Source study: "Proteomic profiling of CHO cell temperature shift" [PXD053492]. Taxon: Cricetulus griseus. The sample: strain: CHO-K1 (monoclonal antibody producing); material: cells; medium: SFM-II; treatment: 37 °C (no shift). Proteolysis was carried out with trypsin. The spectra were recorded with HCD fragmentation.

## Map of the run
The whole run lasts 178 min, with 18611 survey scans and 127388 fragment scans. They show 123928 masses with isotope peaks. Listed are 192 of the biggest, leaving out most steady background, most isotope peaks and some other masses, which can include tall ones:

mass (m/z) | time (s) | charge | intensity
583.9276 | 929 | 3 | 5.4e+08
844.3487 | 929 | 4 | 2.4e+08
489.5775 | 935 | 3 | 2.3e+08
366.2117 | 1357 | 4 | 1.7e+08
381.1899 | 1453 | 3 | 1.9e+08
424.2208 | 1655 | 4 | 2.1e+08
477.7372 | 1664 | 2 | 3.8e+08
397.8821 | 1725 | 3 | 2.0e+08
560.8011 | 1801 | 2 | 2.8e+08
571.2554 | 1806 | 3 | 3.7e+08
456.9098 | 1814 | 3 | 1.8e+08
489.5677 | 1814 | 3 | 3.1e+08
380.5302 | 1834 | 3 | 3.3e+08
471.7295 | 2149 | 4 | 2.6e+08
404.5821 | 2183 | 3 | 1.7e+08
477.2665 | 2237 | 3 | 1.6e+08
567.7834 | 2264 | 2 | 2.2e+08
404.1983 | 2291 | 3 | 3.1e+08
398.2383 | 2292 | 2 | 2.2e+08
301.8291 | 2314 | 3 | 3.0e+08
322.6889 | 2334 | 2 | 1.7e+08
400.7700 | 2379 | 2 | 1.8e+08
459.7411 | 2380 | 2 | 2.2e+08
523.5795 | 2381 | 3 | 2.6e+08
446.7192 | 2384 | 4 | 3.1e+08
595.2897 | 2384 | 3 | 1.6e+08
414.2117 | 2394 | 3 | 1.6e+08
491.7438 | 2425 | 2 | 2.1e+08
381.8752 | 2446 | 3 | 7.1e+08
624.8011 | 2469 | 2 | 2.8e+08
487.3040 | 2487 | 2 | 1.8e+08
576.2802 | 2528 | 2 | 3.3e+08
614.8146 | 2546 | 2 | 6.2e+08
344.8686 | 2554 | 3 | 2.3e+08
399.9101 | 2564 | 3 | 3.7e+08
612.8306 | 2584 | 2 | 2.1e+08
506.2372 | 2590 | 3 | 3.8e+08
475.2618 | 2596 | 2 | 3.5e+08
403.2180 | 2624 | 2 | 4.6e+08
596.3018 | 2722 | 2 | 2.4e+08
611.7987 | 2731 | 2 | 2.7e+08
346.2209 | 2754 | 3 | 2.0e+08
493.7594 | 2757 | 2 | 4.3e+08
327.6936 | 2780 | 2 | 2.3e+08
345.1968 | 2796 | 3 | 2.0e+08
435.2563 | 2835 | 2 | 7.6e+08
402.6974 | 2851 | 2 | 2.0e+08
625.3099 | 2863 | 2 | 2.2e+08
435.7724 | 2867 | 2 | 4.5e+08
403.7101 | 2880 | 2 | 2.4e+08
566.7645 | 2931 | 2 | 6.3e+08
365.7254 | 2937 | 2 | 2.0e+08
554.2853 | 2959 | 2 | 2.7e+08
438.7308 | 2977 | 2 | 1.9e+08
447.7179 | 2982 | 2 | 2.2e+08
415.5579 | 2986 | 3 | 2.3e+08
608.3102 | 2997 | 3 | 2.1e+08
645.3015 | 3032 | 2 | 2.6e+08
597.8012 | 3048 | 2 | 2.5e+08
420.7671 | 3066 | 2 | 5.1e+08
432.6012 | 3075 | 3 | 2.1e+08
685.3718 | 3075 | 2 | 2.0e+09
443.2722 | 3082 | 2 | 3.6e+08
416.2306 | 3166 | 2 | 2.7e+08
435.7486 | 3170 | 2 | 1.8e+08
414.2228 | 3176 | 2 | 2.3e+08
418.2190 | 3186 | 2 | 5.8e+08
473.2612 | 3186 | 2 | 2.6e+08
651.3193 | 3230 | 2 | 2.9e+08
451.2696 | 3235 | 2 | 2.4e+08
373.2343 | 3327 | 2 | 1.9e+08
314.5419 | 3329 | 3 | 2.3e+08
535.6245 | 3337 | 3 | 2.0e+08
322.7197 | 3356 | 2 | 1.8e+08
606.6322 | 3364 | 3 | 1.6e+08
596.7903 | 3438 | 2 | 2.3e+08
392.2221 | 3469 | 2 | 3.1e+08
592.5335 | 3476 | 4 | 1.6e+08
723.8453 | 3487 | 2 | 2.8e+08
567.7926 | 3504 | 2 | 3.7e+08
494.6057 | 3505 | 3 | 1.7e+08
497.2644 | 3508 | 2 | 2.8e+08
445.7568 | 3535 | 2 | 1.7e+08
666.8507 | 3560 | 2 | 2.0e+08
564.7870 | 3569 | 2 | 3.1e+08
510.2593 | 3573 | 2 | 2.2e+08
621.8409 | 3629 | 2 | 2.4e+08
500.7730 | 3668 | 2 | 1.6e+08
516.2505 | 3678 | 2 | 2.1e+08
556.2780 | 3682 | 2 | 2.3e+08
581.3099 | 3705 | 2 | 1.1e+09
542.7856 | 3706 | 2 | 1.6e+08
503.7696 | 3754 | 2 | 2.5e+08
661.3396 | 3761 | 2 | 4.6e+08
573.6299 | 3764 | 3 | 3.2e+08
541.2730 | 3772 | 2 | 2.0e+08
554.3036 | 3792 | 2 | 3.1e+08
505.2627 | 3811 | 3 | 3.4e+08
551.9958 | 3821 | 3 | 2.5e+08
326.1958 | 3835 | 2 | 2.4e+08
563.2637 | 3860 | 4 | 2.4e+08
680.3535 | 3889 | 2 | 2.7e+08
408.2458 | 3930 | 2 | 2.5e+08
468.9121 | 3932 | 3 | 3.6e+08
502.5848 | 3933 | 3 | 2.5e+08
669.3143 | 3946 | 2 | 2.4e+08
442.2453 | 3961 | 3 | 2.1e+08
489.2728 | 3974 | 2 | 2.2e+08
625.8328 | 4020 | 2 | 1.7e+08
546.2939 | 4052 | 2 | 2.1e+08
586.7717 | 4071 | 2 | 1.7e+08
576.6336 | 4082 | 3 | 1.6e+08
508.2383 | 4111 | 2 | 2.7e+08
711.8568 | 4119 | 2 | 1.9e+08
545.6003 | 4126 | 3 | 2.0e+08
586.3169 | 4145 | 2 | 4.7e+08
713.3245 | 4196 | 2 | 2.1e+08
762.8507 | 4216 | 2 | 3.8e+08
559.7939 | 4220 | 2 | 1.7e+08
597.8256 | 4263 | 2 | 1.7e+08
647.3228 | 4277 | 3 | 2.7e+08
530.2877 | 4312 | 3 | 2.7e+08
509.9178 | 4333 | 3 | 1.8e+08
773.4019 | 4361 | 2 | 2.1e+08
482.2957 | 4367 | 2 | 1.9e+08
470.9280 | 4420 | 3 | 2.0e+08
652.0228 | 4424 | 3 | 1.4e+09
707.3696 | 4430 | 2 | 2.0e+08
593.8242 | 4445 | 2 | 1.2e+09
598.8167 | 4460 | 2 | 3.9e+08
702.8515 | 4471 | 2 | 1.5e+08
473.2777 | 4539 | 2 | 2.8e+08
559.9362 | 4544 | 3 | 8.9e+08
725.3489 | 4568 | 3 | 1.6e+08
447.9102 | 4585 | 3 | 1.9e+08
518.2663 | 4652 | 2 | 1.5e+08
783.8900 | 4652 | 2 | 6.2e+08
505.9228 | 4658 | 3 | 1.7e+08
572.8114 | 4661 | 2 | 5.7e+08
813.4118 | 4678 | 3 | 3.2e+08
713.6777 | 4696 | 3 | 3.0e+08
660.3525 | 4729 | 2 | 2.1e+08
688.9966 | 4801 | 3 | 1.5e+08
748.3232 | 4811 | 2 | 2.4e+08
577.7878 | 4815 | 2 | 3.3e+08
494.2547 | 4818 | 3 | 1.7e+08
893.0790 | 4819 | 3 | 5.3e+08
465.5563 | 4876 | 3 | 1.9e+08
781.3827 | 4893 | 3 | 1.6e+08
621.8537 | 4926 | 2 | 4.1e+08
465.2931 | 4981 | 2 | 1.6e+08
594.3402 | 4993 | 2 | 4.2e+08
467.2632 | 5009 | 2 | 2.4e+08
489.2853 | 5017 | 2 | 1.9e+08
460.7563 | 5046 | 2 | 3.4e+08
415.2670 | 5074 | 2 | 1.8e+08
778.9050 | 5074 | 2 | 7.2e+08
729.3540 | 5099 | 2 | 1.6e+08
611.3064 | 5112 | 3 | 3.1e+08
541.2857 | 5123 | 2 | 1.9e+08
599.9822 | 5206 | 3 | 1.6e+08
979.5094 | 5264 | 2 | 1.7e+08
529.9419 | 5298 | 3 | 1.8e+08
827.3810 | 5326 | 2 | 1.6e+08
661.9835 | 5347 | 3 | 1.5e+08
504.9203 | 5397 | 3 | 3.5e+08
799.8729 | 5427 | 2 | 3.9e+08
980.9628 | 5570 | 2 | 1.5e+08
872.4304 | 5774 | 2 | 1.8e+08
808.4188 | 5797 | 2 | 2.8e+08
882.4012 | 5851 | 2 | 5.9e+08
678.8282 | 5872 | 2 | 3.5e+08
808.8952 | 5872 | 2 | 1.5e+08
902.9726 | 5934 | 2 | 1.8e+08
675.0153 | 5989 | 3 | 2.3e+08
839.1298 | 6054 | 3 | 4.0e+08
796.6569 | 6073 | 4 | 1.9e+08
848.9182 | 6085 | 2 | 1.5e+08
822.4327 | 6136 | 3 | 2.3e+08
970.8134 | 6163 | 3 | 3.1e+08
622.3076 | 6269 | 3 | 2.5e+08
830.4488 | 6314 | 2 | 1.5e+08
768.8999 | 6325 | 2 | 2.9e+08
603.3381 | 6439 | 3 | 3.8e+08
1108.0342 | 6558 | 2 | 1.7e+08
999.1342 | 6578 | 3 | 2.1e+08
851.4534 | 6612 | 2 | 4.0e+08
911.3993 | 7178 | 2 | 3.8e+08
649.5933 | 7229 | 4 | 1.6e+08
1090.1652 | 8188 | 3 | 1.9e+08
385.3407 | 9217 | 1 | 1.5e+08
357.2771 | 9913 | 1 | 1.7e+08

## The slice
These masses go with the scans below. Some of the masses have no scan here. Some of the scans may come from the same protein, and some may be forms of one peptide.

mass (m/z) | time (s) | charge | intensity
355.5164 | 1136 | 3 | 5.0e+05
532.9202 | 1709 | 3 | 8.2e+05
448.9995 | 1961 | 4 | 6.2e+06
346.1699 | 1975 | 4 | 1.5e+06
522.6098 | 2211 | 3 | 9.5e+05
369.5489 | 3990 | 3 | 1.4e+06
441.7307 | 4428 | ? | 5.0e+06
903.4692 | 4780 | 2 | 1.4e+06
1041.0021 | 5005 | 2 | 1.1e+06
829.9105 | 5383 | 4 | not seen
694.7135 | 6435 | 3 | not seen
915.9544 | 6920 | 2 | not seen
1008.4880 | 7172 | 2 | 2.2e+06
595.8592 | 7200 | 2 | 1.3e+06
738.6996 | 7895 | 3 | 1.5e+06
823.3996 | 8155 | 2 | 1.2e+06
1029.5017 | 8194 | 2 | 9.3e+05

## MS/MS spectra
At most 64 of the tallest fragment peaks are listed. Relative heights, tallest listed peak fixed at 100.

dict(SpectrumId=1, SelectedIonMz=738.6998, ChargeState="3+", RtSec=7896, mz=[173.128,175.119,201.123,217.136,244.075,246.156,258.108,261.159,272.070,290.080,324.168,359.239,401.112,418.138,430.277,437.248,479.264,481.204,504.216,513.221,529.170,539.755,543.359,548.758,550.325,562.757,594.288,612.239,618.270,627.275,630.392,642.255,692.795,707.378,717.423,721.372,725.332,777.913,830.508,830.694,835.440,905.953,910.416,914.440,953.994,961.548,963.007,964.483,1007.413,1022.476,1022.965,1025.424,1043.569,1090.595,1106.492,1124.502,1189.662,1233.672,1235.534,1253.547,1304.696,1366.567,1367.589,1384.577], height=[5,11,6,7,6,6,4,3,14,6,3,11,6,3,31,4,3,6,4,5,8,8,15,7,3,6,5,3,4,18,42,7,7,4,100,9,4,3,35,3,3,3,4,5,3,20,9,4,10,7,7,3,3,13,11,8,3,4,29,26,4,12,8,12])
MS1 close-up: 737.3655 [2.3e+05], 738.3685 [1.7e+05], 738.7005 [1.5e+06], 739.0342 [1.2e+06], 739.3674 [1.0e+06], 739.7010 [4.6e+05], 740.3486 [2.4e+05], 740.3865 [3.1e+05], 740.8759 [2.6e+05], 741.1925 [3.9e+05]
Peptide: EC(cam)EQILHDVEMLSSLALAR
Estimated confidence: 0.99
Ion assignments:
173.128: int(LS-CO)
175.119: y1
201.123: int(LS)
246.156: y2
258.108: int(EQ)
272.070: b2-H2O
290.080: b2
359.239: y3
401.112: b3-H2O
418.138: int(C(cam)EQ)
430.277: y4
479.264: int(ILHD)
481.204: int(HDVE)
504.216: b8-H2O 2+
513.221: b8 2+
529.170: b4-H2O
543.359: y5
562.757: b9 2+
618.270: b10-H2O 2+
627.275: b10 2+
630.392: y6
642.255: b5-H2O
692.795: b11 2+
717.423: y7
721.372: y13 2+
777.913: y14 2+
830.508: y8
910.416: b7
953.994: y17-H2O 2+
961.548: y9
963.007: y17 2+
1007.413: b8-H2O
1025.424: b8
1090.595: y10
1106.492: b9-H2O
1124.502: b9
1189.662: y11
1235.534: b10-H2O
1253.547: b10
1304.696: y12
1366.567: b11-H2O
1384.577: b11

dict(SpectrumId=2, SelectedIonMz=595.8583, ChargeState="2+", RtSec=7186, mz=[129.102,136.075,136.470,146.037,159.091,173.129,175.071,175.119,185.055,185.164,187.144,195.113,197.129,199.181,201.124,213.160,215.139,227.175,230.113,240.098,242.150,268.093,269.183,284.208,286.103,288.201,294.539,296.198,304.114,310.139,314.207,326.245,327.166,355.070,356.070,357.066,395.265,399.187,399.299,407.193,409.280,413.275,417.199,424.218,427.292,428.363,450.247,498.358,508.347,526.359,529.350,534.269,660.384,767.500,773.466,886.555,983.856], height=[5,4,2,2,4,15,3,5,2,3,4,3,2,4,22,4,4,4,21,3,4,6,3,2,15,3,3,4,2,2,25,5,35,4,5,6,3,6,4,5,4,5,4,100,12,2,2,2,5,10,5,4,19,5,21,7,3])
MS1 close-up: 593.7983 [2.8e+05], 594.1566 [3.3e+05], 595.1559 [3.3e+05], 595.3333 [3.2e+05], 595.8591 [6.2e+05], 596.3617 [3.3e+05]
Peptide: SLLLVLQPPPN
Estimated confidence: 0.99
Ion assignments:
173.129: a2
185.164: int(LV-CO)
195.113: int(PP)
199.181: int(LL-CO)
201.124: b2
213.160: int(LV)
227.175: int(LL)
230.113: y2
242.150: int(LQ)
296.198: b3-H2O
310.139: y3-NH3
314.207: b3
326.245: int(LLV)
327.166: y3
399.299: a4
407.193: y4-NH3
409.280: b4-H2O
424.218: y4
427.292: b4
508.347: b5-H2O
526.359: b5
767.500: b7

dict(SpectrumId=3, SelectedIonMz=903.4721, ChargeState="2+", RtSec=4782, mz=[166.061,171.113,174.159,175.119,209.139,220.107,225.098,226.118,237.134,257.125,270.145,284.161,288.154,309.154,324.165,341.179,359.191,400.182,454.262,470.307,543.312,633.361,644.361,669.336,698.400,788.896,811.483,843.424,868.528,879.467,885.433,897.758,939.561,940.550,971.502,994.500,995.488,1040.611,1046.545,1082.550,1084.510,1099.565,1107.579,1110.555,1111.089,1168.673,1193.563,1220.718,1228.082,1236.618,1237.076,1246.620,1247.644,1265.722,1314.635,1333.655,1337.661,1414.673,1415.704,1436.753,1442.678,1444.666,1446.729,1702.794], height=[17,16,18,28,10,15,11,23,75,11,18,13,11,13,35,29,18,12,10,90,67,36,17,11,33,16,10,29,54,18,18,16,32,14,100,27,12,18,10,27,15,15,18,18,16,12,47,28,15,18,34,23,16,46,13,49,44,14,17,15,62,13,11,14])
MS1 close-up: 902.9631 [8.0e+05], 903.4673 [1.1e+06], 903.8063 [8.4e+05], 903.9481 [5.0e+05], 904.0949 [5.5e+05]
Peptide: VASTISFQPTETPGLEK picked at isotope +1
Estimated confidence: 0.99
Ion assignments:
171.113: b2
341.179: b4-H2O
359.191: b4
454.262: b5-H2O
543.312: y5
644.361: y6
971.502: y9
1082.550: y10-NH3
1099.565: y10
1246.620: y11
1333.655: y12
1446.729: y13

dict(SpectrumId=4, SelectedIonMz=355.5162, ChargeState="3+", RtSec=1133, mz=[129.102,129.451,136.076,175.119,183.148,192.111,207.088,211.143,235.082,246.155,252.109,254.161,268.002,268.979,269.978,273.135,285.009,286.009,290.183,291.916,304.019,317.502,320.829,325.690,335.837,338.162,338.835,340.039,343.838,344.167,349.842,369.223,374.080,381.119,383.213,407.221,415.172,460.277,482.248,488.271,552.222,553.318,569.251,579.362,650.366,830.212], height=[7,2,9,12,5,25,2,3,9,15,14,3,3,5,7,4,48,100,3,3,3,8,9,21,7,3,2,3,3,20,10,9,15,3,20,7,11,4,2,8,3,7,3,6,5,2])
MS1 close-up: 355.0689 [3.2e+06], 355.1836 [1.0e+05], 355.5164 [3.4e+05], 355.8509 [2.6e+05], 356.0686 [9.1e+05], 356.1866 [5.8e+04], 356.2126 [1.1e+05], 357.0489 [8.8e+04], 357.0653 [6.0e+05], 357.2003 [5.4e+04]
Peptide: NHYPGLHAR
Estimated confidence: 0.99
Ion assignments:
136.076: Y immonium
175.119: y1
192.111: y3 2+
235.082: b2-NH3
246.155: y2
252.109: b2
317.502: y8 3+
325.690: y6 2+
349.842: parent-NH3 3+
383.213: y3
407.221: y7 2+
415.172: b3
552.222: b5-NH3
553.318: y5
569.251: b5
650.366: y6

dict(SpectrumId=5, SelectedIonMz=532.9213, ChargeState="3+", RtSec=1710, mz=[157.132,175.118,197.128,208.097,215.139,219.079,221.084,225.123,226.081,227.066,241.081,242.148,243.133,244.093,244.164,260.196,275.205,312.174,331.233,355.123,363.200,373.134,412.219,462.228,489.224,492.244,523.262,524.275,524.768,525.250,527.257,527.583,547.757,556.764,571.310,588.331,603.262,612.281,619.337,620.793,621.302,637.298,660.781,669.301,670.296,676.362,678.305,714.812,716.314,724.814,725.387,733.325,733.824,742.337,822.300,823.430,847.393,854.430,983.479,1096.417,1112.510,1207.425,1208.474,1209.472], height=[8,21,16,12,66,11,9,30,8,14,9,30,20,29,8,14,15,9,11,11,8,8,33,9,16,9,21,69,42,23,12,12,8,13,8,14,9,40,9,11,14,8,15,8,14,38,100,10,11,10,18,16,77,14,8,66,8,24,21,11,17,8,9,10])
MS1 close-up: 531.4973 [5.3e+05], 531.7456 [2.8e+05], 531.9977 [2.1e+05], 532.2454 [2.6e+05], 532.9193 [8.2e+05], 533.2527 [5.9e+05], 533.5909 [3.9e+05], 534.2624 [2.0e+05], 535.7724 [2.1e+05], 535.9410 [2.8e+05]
Peptide: LQDQEEEHQEALK
Estimated confidence: 0.99
Ion assignments:
225.123: b2-NH3
242.148: b2
244.093: int(QD)
260.196: y2
331.233: y3
355.123: int(DQE-H2O)
363.200: y6 2+
373.134: int(DQE)
492.244: y8 2+
547.757: y9-H2O 2+
556.764: y9 2+
571.310: y5-NH3
588.331: y5
612.281: y10-NH3 2+
620.793: y10 2+
660.781: b11-NH3 2+
669.301: y11-H2O 2+
678.305: y11 2+
725.387: y6
733.325: y12-H2O 2+
733.824: y12-NH3 2+
742.337: y12 2+
854.430: y7
983.479: y8
1112.510: y9

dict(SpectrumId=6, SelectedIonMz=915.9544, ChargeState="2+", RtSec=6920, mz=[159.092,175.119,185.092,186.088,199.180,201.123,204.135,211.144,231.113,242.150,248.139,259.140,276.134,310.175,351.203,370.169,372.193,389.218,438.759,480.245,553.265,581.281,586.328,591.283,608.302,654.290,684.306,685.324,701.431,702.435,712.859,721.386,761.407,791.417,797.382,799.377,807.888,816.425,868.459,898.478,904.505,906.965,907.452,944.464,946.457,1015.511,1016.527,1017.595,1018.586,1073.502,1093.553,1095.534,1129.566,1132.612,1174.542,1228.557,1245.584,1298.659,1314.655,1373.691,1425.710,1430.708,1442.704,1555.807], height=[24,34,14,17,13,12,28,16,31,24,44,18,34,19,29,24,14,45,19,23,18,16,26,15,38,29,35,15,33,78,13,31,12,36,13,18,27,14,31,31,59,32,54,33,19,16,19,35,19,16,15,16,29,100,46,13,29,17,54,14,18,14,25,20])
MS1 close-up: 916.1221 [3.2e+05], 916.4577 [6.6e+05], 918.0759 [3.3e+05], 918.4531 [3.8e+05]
Peptide: QFLQGQNFFLQEFGK
Estimated confidence: 0.90
Ion assignments:
204.135: y2
248.139: a2
276.134: b2
351.203: y3
372.193: b3-NH3
389.218: b3
480.245: y4
591.283: y5-NH3
608.302: y5
685.324: b6-NH3
712.859: y12-H2O 2+
721.386: y6
799.377: b7-NH3
868.459: y7
906.965: parent-H2O 2+
907.452: parent-NH3 2+
1015.511: y8
1129.566: y9
1314.655: y11
1442.704: y12
1555.807: y13

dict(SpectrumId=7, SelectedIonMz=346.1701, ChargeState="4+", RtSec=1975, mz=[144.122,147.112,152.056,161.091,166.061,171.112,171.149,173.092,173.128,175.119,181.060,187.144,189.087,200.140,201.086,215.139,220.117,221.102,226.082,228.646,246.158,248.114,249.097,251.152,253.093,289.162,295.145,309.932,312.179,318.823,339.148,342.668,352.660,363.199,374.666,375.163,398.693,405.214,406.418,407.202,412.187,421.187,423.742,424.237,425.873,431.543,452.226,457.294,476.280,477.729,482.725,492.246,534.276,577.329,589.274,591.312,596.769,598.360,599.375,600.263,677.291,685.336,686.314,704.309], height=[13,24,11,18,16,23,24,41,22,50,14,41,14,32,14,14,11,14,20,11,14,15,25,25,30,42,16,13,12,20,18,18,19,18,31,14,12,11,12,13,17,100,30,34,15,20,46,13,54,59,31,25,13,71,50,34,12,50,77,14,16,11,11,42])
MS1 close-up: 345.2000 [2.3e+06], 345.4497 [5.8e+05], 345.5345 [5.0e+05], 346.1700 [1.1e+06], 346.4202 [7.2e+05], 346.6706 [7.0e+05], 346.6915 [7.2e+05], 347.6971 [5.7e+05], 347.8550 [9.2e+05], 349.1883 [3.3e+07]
Peptide: AENLLHDHYGGR
Estimated confidence: 0.99
Ion assignments:
173.092: a2
175.119: y1
201.086: b2
289.162: y3
295.145: y5 2+
318.823: y8 3+
352.660: y6 2+
412.187: y7-H2O 2+
421.187: y7 2+
452.226: y4
477.729: y8 2+
534.276: y9 2+
589.274: y5
704.309: y6

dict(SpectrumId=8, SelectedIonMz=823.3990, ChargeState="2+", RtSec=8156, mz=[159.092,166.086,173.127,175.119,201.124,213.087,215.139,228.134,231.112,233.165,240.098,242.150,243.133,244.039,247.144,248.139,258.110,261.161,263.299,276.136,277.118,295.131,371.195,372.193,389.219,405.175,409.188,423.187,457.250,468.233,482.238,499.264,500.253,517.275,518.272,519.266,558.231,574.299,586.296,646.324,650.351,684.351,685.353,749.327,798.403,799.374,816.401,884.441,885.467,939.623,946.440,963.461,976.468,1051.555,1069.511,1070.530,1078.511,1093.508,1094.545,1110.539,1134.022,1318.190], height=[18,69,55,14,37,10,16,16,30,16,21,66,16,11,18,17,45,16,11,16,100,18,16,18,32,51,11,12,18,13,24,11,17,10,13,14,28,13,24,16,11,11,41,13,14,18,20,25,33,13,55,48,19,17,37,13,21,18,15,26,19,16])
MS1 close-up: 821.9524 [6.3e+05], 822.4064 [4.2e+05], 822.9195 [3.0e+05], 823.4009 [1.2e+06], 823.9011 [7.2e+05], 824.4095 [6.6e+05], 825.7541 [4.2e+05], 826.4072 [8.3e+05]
Against scan 6, the neutral mass is about 185.11 Da lighter. The peaks in common include scan 6's b2 and b3. Moved by the same mass: that scan's y4 to 295.131 (y2 here), y5 to 423.187 (y3 here).
Peptide: QFLQGQNFFLQEF
Estimated confidence: 0.99
Ion assignments:
166.086: y1
233.165: int(FL-CO)
240.098: int(QE-H2O)
242.150: int(LQ)
248.139: a2
258.110: int(QE)
261.161: int(FL)
276.136: b2
277.118: y2-H2O
295.131: y2
371.195: int(LQE)
372.193: b3-NH3
389.219: b3
405.175: y3-H2O
409.188: int(NFF)
423.187: y3
499.264: b4-H2O
500.253: b4-NH3
517.275: b4
574.299: b5
684.351: b6-H2O
798.403: b7-H2O
799.374: b7-NH3
816.401: b7
946.440: b8-NH3
963.461: b8
1093.508: b9-NH3
1110.539: b9

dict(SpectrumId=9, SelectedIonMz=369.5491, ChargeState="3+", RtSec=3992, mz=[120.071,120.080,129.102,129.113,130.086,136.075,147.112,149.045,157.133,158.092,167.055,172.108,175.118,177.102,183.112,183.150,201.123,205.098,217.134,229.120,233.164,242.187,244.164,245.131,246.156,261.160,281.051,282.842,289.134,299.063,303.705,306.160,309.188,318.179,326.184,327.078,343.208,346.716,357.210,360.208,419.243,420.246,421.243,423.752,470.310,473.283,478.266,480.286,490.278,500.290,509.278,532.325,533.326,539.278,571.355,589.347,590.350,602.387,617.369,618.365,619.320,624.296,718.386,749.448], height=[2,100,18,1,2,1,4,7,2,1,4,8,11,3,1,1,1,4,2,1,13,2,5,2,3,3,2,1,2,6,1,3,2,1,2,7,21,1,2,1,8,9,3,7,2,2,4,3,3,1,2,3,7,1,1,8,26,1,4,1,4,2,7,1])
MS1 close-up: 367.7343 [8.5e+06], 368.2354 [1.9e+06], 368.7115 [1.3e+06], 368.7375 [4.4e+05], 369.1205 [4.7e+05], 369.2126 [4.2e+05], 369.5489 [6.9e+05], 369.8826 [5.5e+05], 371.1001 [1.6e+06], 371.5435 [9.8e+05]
Peptide: FLKVEFPAR
Estimated confidence: 0.99
Ion assignments:
120.080: F immonium
129.113: R immonium
158.092: y1-NH3
172.108: y3 2+
175.118: y1
201.123: int(VE-CO)
217.134: int(FP-CO)
229.120: int(VE)
233.164: a2
242.187: int(LK)
245.131: int(FP)
246.156: y2
261.160: b2
309.188: b5 2+
326.184: y3-NH3
343.208: y3
423.752: y7 2+
470.310: b4-H2O
480.286: y8 2+
490.278: y4
617.369: b5
619.320: y5
718.386: y6

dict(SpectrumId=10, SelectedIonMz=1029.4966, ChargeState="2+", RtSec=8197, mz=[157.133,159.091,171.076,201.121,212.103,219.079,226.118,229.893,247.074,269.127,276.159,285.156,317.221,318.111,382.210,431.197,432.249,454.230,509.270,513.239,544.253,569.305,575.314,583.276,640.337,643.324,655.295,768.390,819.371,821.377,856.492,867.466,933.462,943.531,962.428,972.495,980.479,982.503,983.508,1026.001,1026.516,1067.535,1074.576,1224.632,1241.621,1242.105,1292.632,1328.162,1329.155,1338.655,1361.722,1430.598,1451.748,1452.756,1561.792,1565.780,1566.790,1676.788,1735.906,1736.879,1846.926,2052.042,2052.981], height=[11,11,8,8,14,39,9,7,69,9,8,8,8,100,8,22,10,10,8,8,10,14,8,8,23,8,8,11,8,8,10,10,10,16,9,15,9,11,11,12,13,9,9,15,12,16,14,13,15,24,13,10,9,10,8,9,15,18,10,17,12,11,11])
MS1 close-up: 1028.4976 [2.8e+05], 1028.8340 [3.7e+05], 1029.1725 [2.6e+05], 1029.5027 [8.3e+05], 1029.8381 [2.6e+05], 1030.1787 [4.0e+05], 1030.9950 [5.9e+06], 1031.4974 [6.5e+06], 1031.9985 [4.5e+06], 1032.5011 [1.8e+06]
Peptide: NPGLDAETWMSPLAWLEK
Estimated confidence: 0.99
Ion assignments:
159.091: W immonium
212.103: b2
269.127: b3
276.159: y2
382.210: b4
575.314: y4
856.492: y7
943.531: y8
972.495: y17 2+
1074.576: y9
1361.722: y11
1561.792: y13
1676.788: y14
1846.926: y16

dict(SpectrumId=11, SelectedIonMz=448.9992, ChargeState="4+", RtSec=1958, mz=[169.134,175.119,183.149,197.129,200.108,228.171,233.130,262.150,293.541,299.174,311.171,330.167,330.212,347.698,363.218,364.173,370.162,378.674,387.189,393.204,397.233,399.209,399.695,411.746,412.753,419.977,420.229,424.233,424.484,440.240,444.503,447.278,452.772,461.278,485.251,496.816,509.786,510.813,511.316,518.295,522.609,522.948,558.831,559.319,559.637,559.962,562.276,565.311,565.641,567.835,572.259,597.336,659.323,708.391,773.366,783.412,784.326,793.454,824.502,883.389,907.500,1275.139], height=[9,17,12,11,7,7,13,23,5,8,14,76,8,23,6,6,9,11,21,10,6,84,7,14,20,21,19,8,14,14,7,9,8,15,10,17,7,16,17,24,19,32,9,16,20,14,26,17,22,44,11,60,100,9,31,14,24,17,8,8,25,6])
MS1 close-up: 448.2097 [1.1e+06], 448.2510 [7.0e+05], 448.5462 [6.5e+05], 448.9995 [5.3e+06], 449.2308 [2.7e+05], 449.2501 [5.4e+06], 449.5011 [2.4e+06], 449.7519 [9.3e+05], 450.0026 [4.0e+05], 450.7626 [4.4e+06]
Peptide: VKTERPLPVNPYHSR
Estimated confidence: 0.99
Ion assignments:
169.134: int(PV-CO)
175.119: y1
197.129: int(PV)
200.108: y3 2+
228.171: b2
262.150: y2
299.174: b5-NH3 2+
311.171: int(PVN)
330.167: y5 2+
347.698: b6-NH3 2+
378.674: y6-NH3 2+
387.189: y6 2+
399.209: y3
412.753: b7 2+
424.233: y14 4+
424.484: y14 4+ iso1
444.503: parent-H2O 4+
452.772: b8-NH3 2+
461.278: b8 2+
485.251: y8 2+
510.813: b9 2+
511.316: b9 2+ iso1
522.609: y13 3+
522.948: y13 3+ iso1
558.831: b10-H2O 2+
559.319: b10-NH3 2+
562.276: y4
565.311: y14 3+
565.641: y14 3+ iso1
567.835: b10 2+
597.336: b5-NH3
659.323: y5
773.366: y6
783.412: y13 2+
824.502: b7

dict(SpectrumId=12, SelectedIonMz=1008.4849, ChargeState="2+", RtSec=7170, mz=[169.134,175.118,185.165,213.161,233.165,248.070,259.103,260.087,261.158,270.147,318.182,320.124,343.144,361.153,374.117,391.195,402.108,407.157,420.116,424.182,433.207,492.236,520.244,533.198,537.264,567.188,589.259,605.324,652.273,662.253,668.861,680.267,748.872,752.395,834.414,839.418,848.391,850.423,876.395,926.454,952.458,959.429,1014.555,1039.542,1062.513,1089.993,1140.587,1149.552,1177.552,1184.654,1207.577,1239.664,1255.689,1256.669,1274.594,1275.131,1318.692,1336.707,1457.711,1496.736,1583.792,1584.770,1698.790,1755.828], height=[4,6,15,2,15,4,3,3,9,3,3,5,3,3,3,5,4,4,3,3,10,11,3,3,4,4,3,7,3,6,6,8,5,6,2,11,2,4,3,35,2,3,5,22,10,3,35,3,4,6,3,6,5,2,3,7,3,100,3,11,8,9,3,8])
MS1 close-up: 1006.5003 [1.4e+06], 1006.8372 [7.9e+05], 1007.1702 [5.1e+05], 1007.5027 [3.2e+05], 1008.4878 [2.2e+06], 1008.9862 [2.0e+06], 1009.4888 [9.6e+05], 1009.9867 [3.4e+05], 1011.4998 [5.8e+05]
Peptide: LFGDSC(cam)PVTLSSFLTSER
Estimated confidence: 0.99
Ion assignments:
175.118: y1
233.165: a2
248.070: int(SC(cam))
260.087: int(GDS)
261.158: b2
318.182: b3
320.124: int(FGD)
391.195: y3
407.157: int(FGDS)
420.116: int(GDSC(cam))
433.207: b4
492.236: y4
520.244: b5
605.324: y5
652.273: a6
662.253: b6-H2O
668.861: y12 2+
680.267: b6
748.872: y13 2+
752.395: y6
839.418: y7
848.391: a8
876.395: b8
926.454: y8
959.429: b9-H2O
1039.542: y9
1140.587: y10
1149.552: a11
1177.552: b11
1239.664: y11
1318.692: y12-H2O
1336.707: y12
1496.736: y13
1583.792: y14
1698.790: y15
1755.828: y16

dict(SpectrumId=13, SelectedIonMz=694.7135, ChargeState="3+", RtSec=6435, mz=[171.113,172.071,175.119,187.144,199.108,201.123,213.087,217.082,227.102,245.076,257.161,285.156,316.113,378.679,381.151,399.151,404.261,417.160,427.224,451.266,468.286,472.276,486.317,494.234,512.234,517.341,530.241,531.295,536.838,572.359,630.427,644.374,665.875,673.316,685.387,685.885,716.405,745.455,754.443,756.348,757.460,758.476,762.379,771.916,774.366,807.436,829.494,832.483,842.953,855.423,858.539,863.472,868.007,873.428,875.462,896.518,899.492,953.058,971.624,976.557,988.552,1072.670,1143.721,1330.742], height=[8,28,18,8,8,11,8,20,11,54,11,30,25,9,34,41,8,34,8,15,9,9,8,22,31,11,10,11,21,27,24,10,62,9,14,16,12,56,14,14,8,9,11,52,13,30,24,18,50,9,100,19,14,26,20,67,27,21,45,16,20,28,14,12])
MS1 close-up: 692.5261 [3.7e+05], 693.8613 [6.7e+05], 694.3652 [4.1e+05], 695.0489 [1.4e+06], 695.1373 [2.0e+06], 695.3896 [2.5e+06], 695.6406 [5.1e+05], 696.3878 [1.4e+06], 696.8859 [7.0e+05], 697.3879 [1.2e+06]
Peptide: GNIIAAPDPEKLFQLTQAR
Estimated confidence: 0.99
Ion assignments:
172.071: b2
175.119: y1
257.161: a3
285.156: b3
451.266: b5-H2O
665.875: y11 2+
716.405: y6
771.916: y13 2+
807.436: y14 2+
842.953: y15 2+
863.472: y7
899.492: y16 2+
976.557: y8
1330.742: y11

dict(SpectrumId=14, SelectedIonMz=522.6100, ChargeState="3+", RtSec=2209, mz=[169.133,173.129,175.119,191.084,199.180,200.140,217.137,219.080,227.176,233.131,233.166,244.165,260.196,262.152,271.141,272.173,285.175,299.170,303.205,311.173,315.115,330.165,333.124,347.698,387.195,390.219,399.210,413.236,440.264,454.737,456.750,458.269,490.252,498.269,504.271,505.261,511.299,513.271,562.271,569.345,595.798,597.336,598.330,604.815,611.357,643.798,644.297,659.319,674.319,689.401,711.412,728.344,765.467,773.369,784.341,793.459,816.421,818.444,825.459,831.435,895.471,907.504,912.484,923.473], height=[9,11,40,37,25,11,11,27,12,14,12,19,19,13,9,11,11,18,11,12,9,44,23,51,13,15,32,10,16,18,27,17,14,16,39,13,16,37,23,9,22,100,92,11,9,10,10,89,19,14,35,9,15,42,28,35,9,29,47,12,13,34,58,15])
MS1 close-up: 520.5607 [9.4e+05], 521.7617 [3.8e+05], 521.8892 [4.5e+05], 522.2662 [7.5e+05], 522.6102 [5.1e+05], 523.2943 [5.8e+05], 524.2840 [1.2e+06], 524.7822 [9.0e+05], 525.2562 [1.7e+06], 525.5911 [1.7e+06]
Relative to scan 11, the neutral mass is about 227.16 Da lighter. Recurring here: that scan's y1, y2, y3, y4, y5, y5 2+ and y6. Shifted by that mass, divided by the ion's charge: scan 11's b7 to 597.336 (b5 here), b7 2+ to 299.170 (b5 2+ here), b8 2+ to 347.698 (b6 2+ here).
Peptide: TERPLPVNPYHSR
Estimated confidence: 0.99
Ion assignments:
175.119: y1
262.152: y2
299.170: b5 2+
311.173: int(PVN)
330.165: y5 2+
347.698: b6 2+
387.195: b3
399.210: y3
562.271: y4
597.336: b5
659.319: y5
773.369: y6
793.459: b7
907.504: b8

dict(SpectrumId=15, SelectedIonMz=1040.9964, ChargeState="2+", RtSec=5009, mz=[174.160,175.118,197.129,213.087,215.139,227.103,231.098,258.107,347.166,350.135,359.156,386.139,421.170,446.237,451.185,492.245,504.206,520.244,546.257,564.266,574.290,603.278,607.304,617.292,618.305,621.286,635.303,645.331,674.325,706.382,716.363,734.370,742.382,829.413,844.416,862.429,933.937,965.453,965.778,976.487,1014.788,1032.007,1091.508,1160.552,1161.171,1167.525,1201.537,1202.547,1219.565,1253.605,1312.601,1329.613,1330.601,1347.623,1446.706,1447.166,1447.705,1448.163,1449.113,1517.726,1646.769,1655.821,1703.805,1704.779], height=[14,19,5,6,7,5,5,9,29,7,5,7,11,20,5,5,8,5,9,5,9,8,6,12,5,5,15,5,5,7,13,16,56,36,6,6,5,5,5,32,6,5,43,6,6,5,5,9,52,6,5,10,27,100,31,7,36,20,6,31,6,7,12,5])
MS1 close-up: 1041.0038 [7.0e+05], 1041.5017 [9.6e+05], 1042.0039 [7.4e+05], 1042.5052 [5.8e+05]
Peptide: LTYGEAVQQDFSPAQVGDR
Estimated confidence: 0.99
Ion assignments:
175.118: y1
197.129: b2-H2O
215.139: b2
258.107: int(GEA)
347.166: y3
350.135: int(YGE)
421.170: int(YGEA)
446.237: y4
451.185: int(TYGE)
546.257: y10 2+
564.266: b5
574.290: y5
607.304: a6
617.292: b6-H2O
635.303: b6
645.331: y6
674.325: y12 2+
716.363: b7-H2O
734.370: b7
742.382: y7
829.413: y8
844.416: b8-H2O
862.429: b8
933.937: y17 2+
976.487: y9
1032.007: parent-H2O 2+
1091.508: y10
1202.547: y11-NH3
1219.565: y11
1329.613: y12-H2O
1330.601: y12-NH3
1347.623: y12
1446.706: y13
1447.705: y13 iso1
1517.726: y14
1646.769: y15
1703.805: y16

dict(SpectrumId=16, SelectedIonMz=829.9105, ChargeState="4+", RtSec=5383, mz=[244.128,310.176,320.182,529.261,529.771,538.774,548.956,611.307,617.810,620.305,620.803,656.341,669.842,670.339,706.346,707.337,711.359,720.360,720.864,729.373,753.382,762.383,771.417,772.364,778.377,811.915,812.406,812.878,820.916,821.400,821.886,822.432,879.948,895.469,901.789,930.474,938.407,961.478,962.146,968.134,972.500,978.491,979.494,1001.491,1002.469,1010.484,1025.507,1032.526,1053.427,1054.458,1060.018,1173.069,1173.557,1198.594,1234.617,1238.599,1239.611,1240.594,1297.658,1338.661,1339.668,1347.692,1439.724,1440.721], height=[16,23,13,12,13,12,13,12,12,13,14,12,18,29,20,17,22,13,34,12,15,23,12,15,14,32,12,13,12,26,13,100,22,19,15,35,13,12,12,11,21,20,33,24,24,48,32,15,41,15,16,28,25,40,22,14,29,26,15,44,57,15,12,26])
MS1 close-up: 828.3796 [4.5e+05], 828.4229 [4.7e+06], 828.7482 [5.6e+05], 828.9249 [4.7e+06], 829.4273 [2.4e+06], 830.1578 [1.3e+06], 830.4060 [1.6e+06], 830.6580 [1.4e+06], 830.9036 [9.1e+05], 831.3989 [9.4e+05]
Peptide: GSVATEALKDPEVC(cam)TDPAQLTTHAMGVNIYK
Estimated confidence: 0.90
Ion assignments:
244.128: b3
310.176: y2
617.810: y11 2+
711.359: b8-H2O
729.373: b8
822.432: y15 2+
879.948: y16 2+
895.469: y8
930.474: y17 2+
972.500: b10
1001.491: y27 3+
1010.484: y18 2+
1032.526: y9
1060.018: y19 2+
1173.069: y21 2+
1198.594: b12
1234.617: y11
1238.599: b24-NH3 2+
1297.658: b13
1347.692: y12
Likely co-fragmented peptide: NADMSEDMQQDAVDC(cam)ATQAMEK/3 at m/z 829.99, with y6 707.337, y7 778.377, y8 938.407, y9 1053.427

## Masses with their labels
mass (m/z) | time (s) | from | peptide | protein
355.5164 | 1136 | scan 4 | NHYPGLHAR | alpha-mannosidase (G3H0F1)
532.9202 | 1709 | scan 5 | LQDQEEEHQEALK | Spag5
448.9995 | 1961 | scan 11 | VKTERPLPVNPYHSR | Ndufa8
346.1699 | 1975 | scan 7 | AENLLHDHYGGR | Pofut2
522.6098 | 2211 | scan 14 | TERPLPVNPYHSR | Ndufa8
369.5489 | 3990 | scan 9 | FLKVEFPAR | alpha-mannosidase (G3H0F1)
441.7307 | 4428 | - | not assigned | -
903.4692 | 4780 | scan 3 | VASTISFQPTETPGLEK picked at isotope +1 | Spag5
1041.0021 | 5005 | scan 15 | LTYGEAVQQDFSPAQVGDR | alpha-mannosidase (G3H0F1)
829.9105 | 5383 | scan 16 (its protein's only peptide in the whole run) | GSVATEALKDPEVC(cam)TDPAQLTTHAMGVNIYK | Mrpl54 (rests on one peptide)
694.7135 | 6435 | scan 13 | GNIIAAPDPEKLFQLTQAR | alpha-mannosidase (G3H0F1)
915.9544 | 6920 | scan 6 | QFLQGQNFFLQEFGK | alpha-mannosidase (G3H0F1)
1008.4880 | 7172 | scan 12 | LFGDSC(cam)PVTLSSFLTSER | alpha-mannosidase (G3H0F1)
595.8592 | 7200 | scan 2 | SLLLVLQPPPN | alpha-mannosidase (G3H0F1)
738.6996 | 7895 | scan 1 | EC(cam)EQILHDVEMLSSLALAR | alpha-mannosidase (G3H0F1)
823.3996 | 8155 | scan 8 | QFLQGQNFFLQEF | alpha-mannosidase (G3H0F1)
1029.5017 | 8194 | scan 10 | NPGLDAETWMSPLAWLEK | Spag5

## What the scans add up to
- Scans 1, 2, 4, 6, 8, 9, 12, 13 and 15: 9 peptides of alpha-mannosidase (I79_003606, G3H0F1). These scans cover residues 62-98, 185-203, 334-342, 375-389, 561-579, 836-844 and 1083-1093 of its 1093 residues.
- Scans 3, 5 and 10: 3 peptides of Sperm-associated antigen 5 isoform X3 (Spag5, A0A9J7GEY7). These scans cover residues 346-363, 960-976 and 1017-1029 of its 1201 residues.
- Scans 11 and 14: 2 peptides of NADH dehydrogenase [ubiquinone] 1 alpha subcomplex subunit 8 (Ndufa8, G3IBT8). These scans cover residues 131-145 of its 172 residues.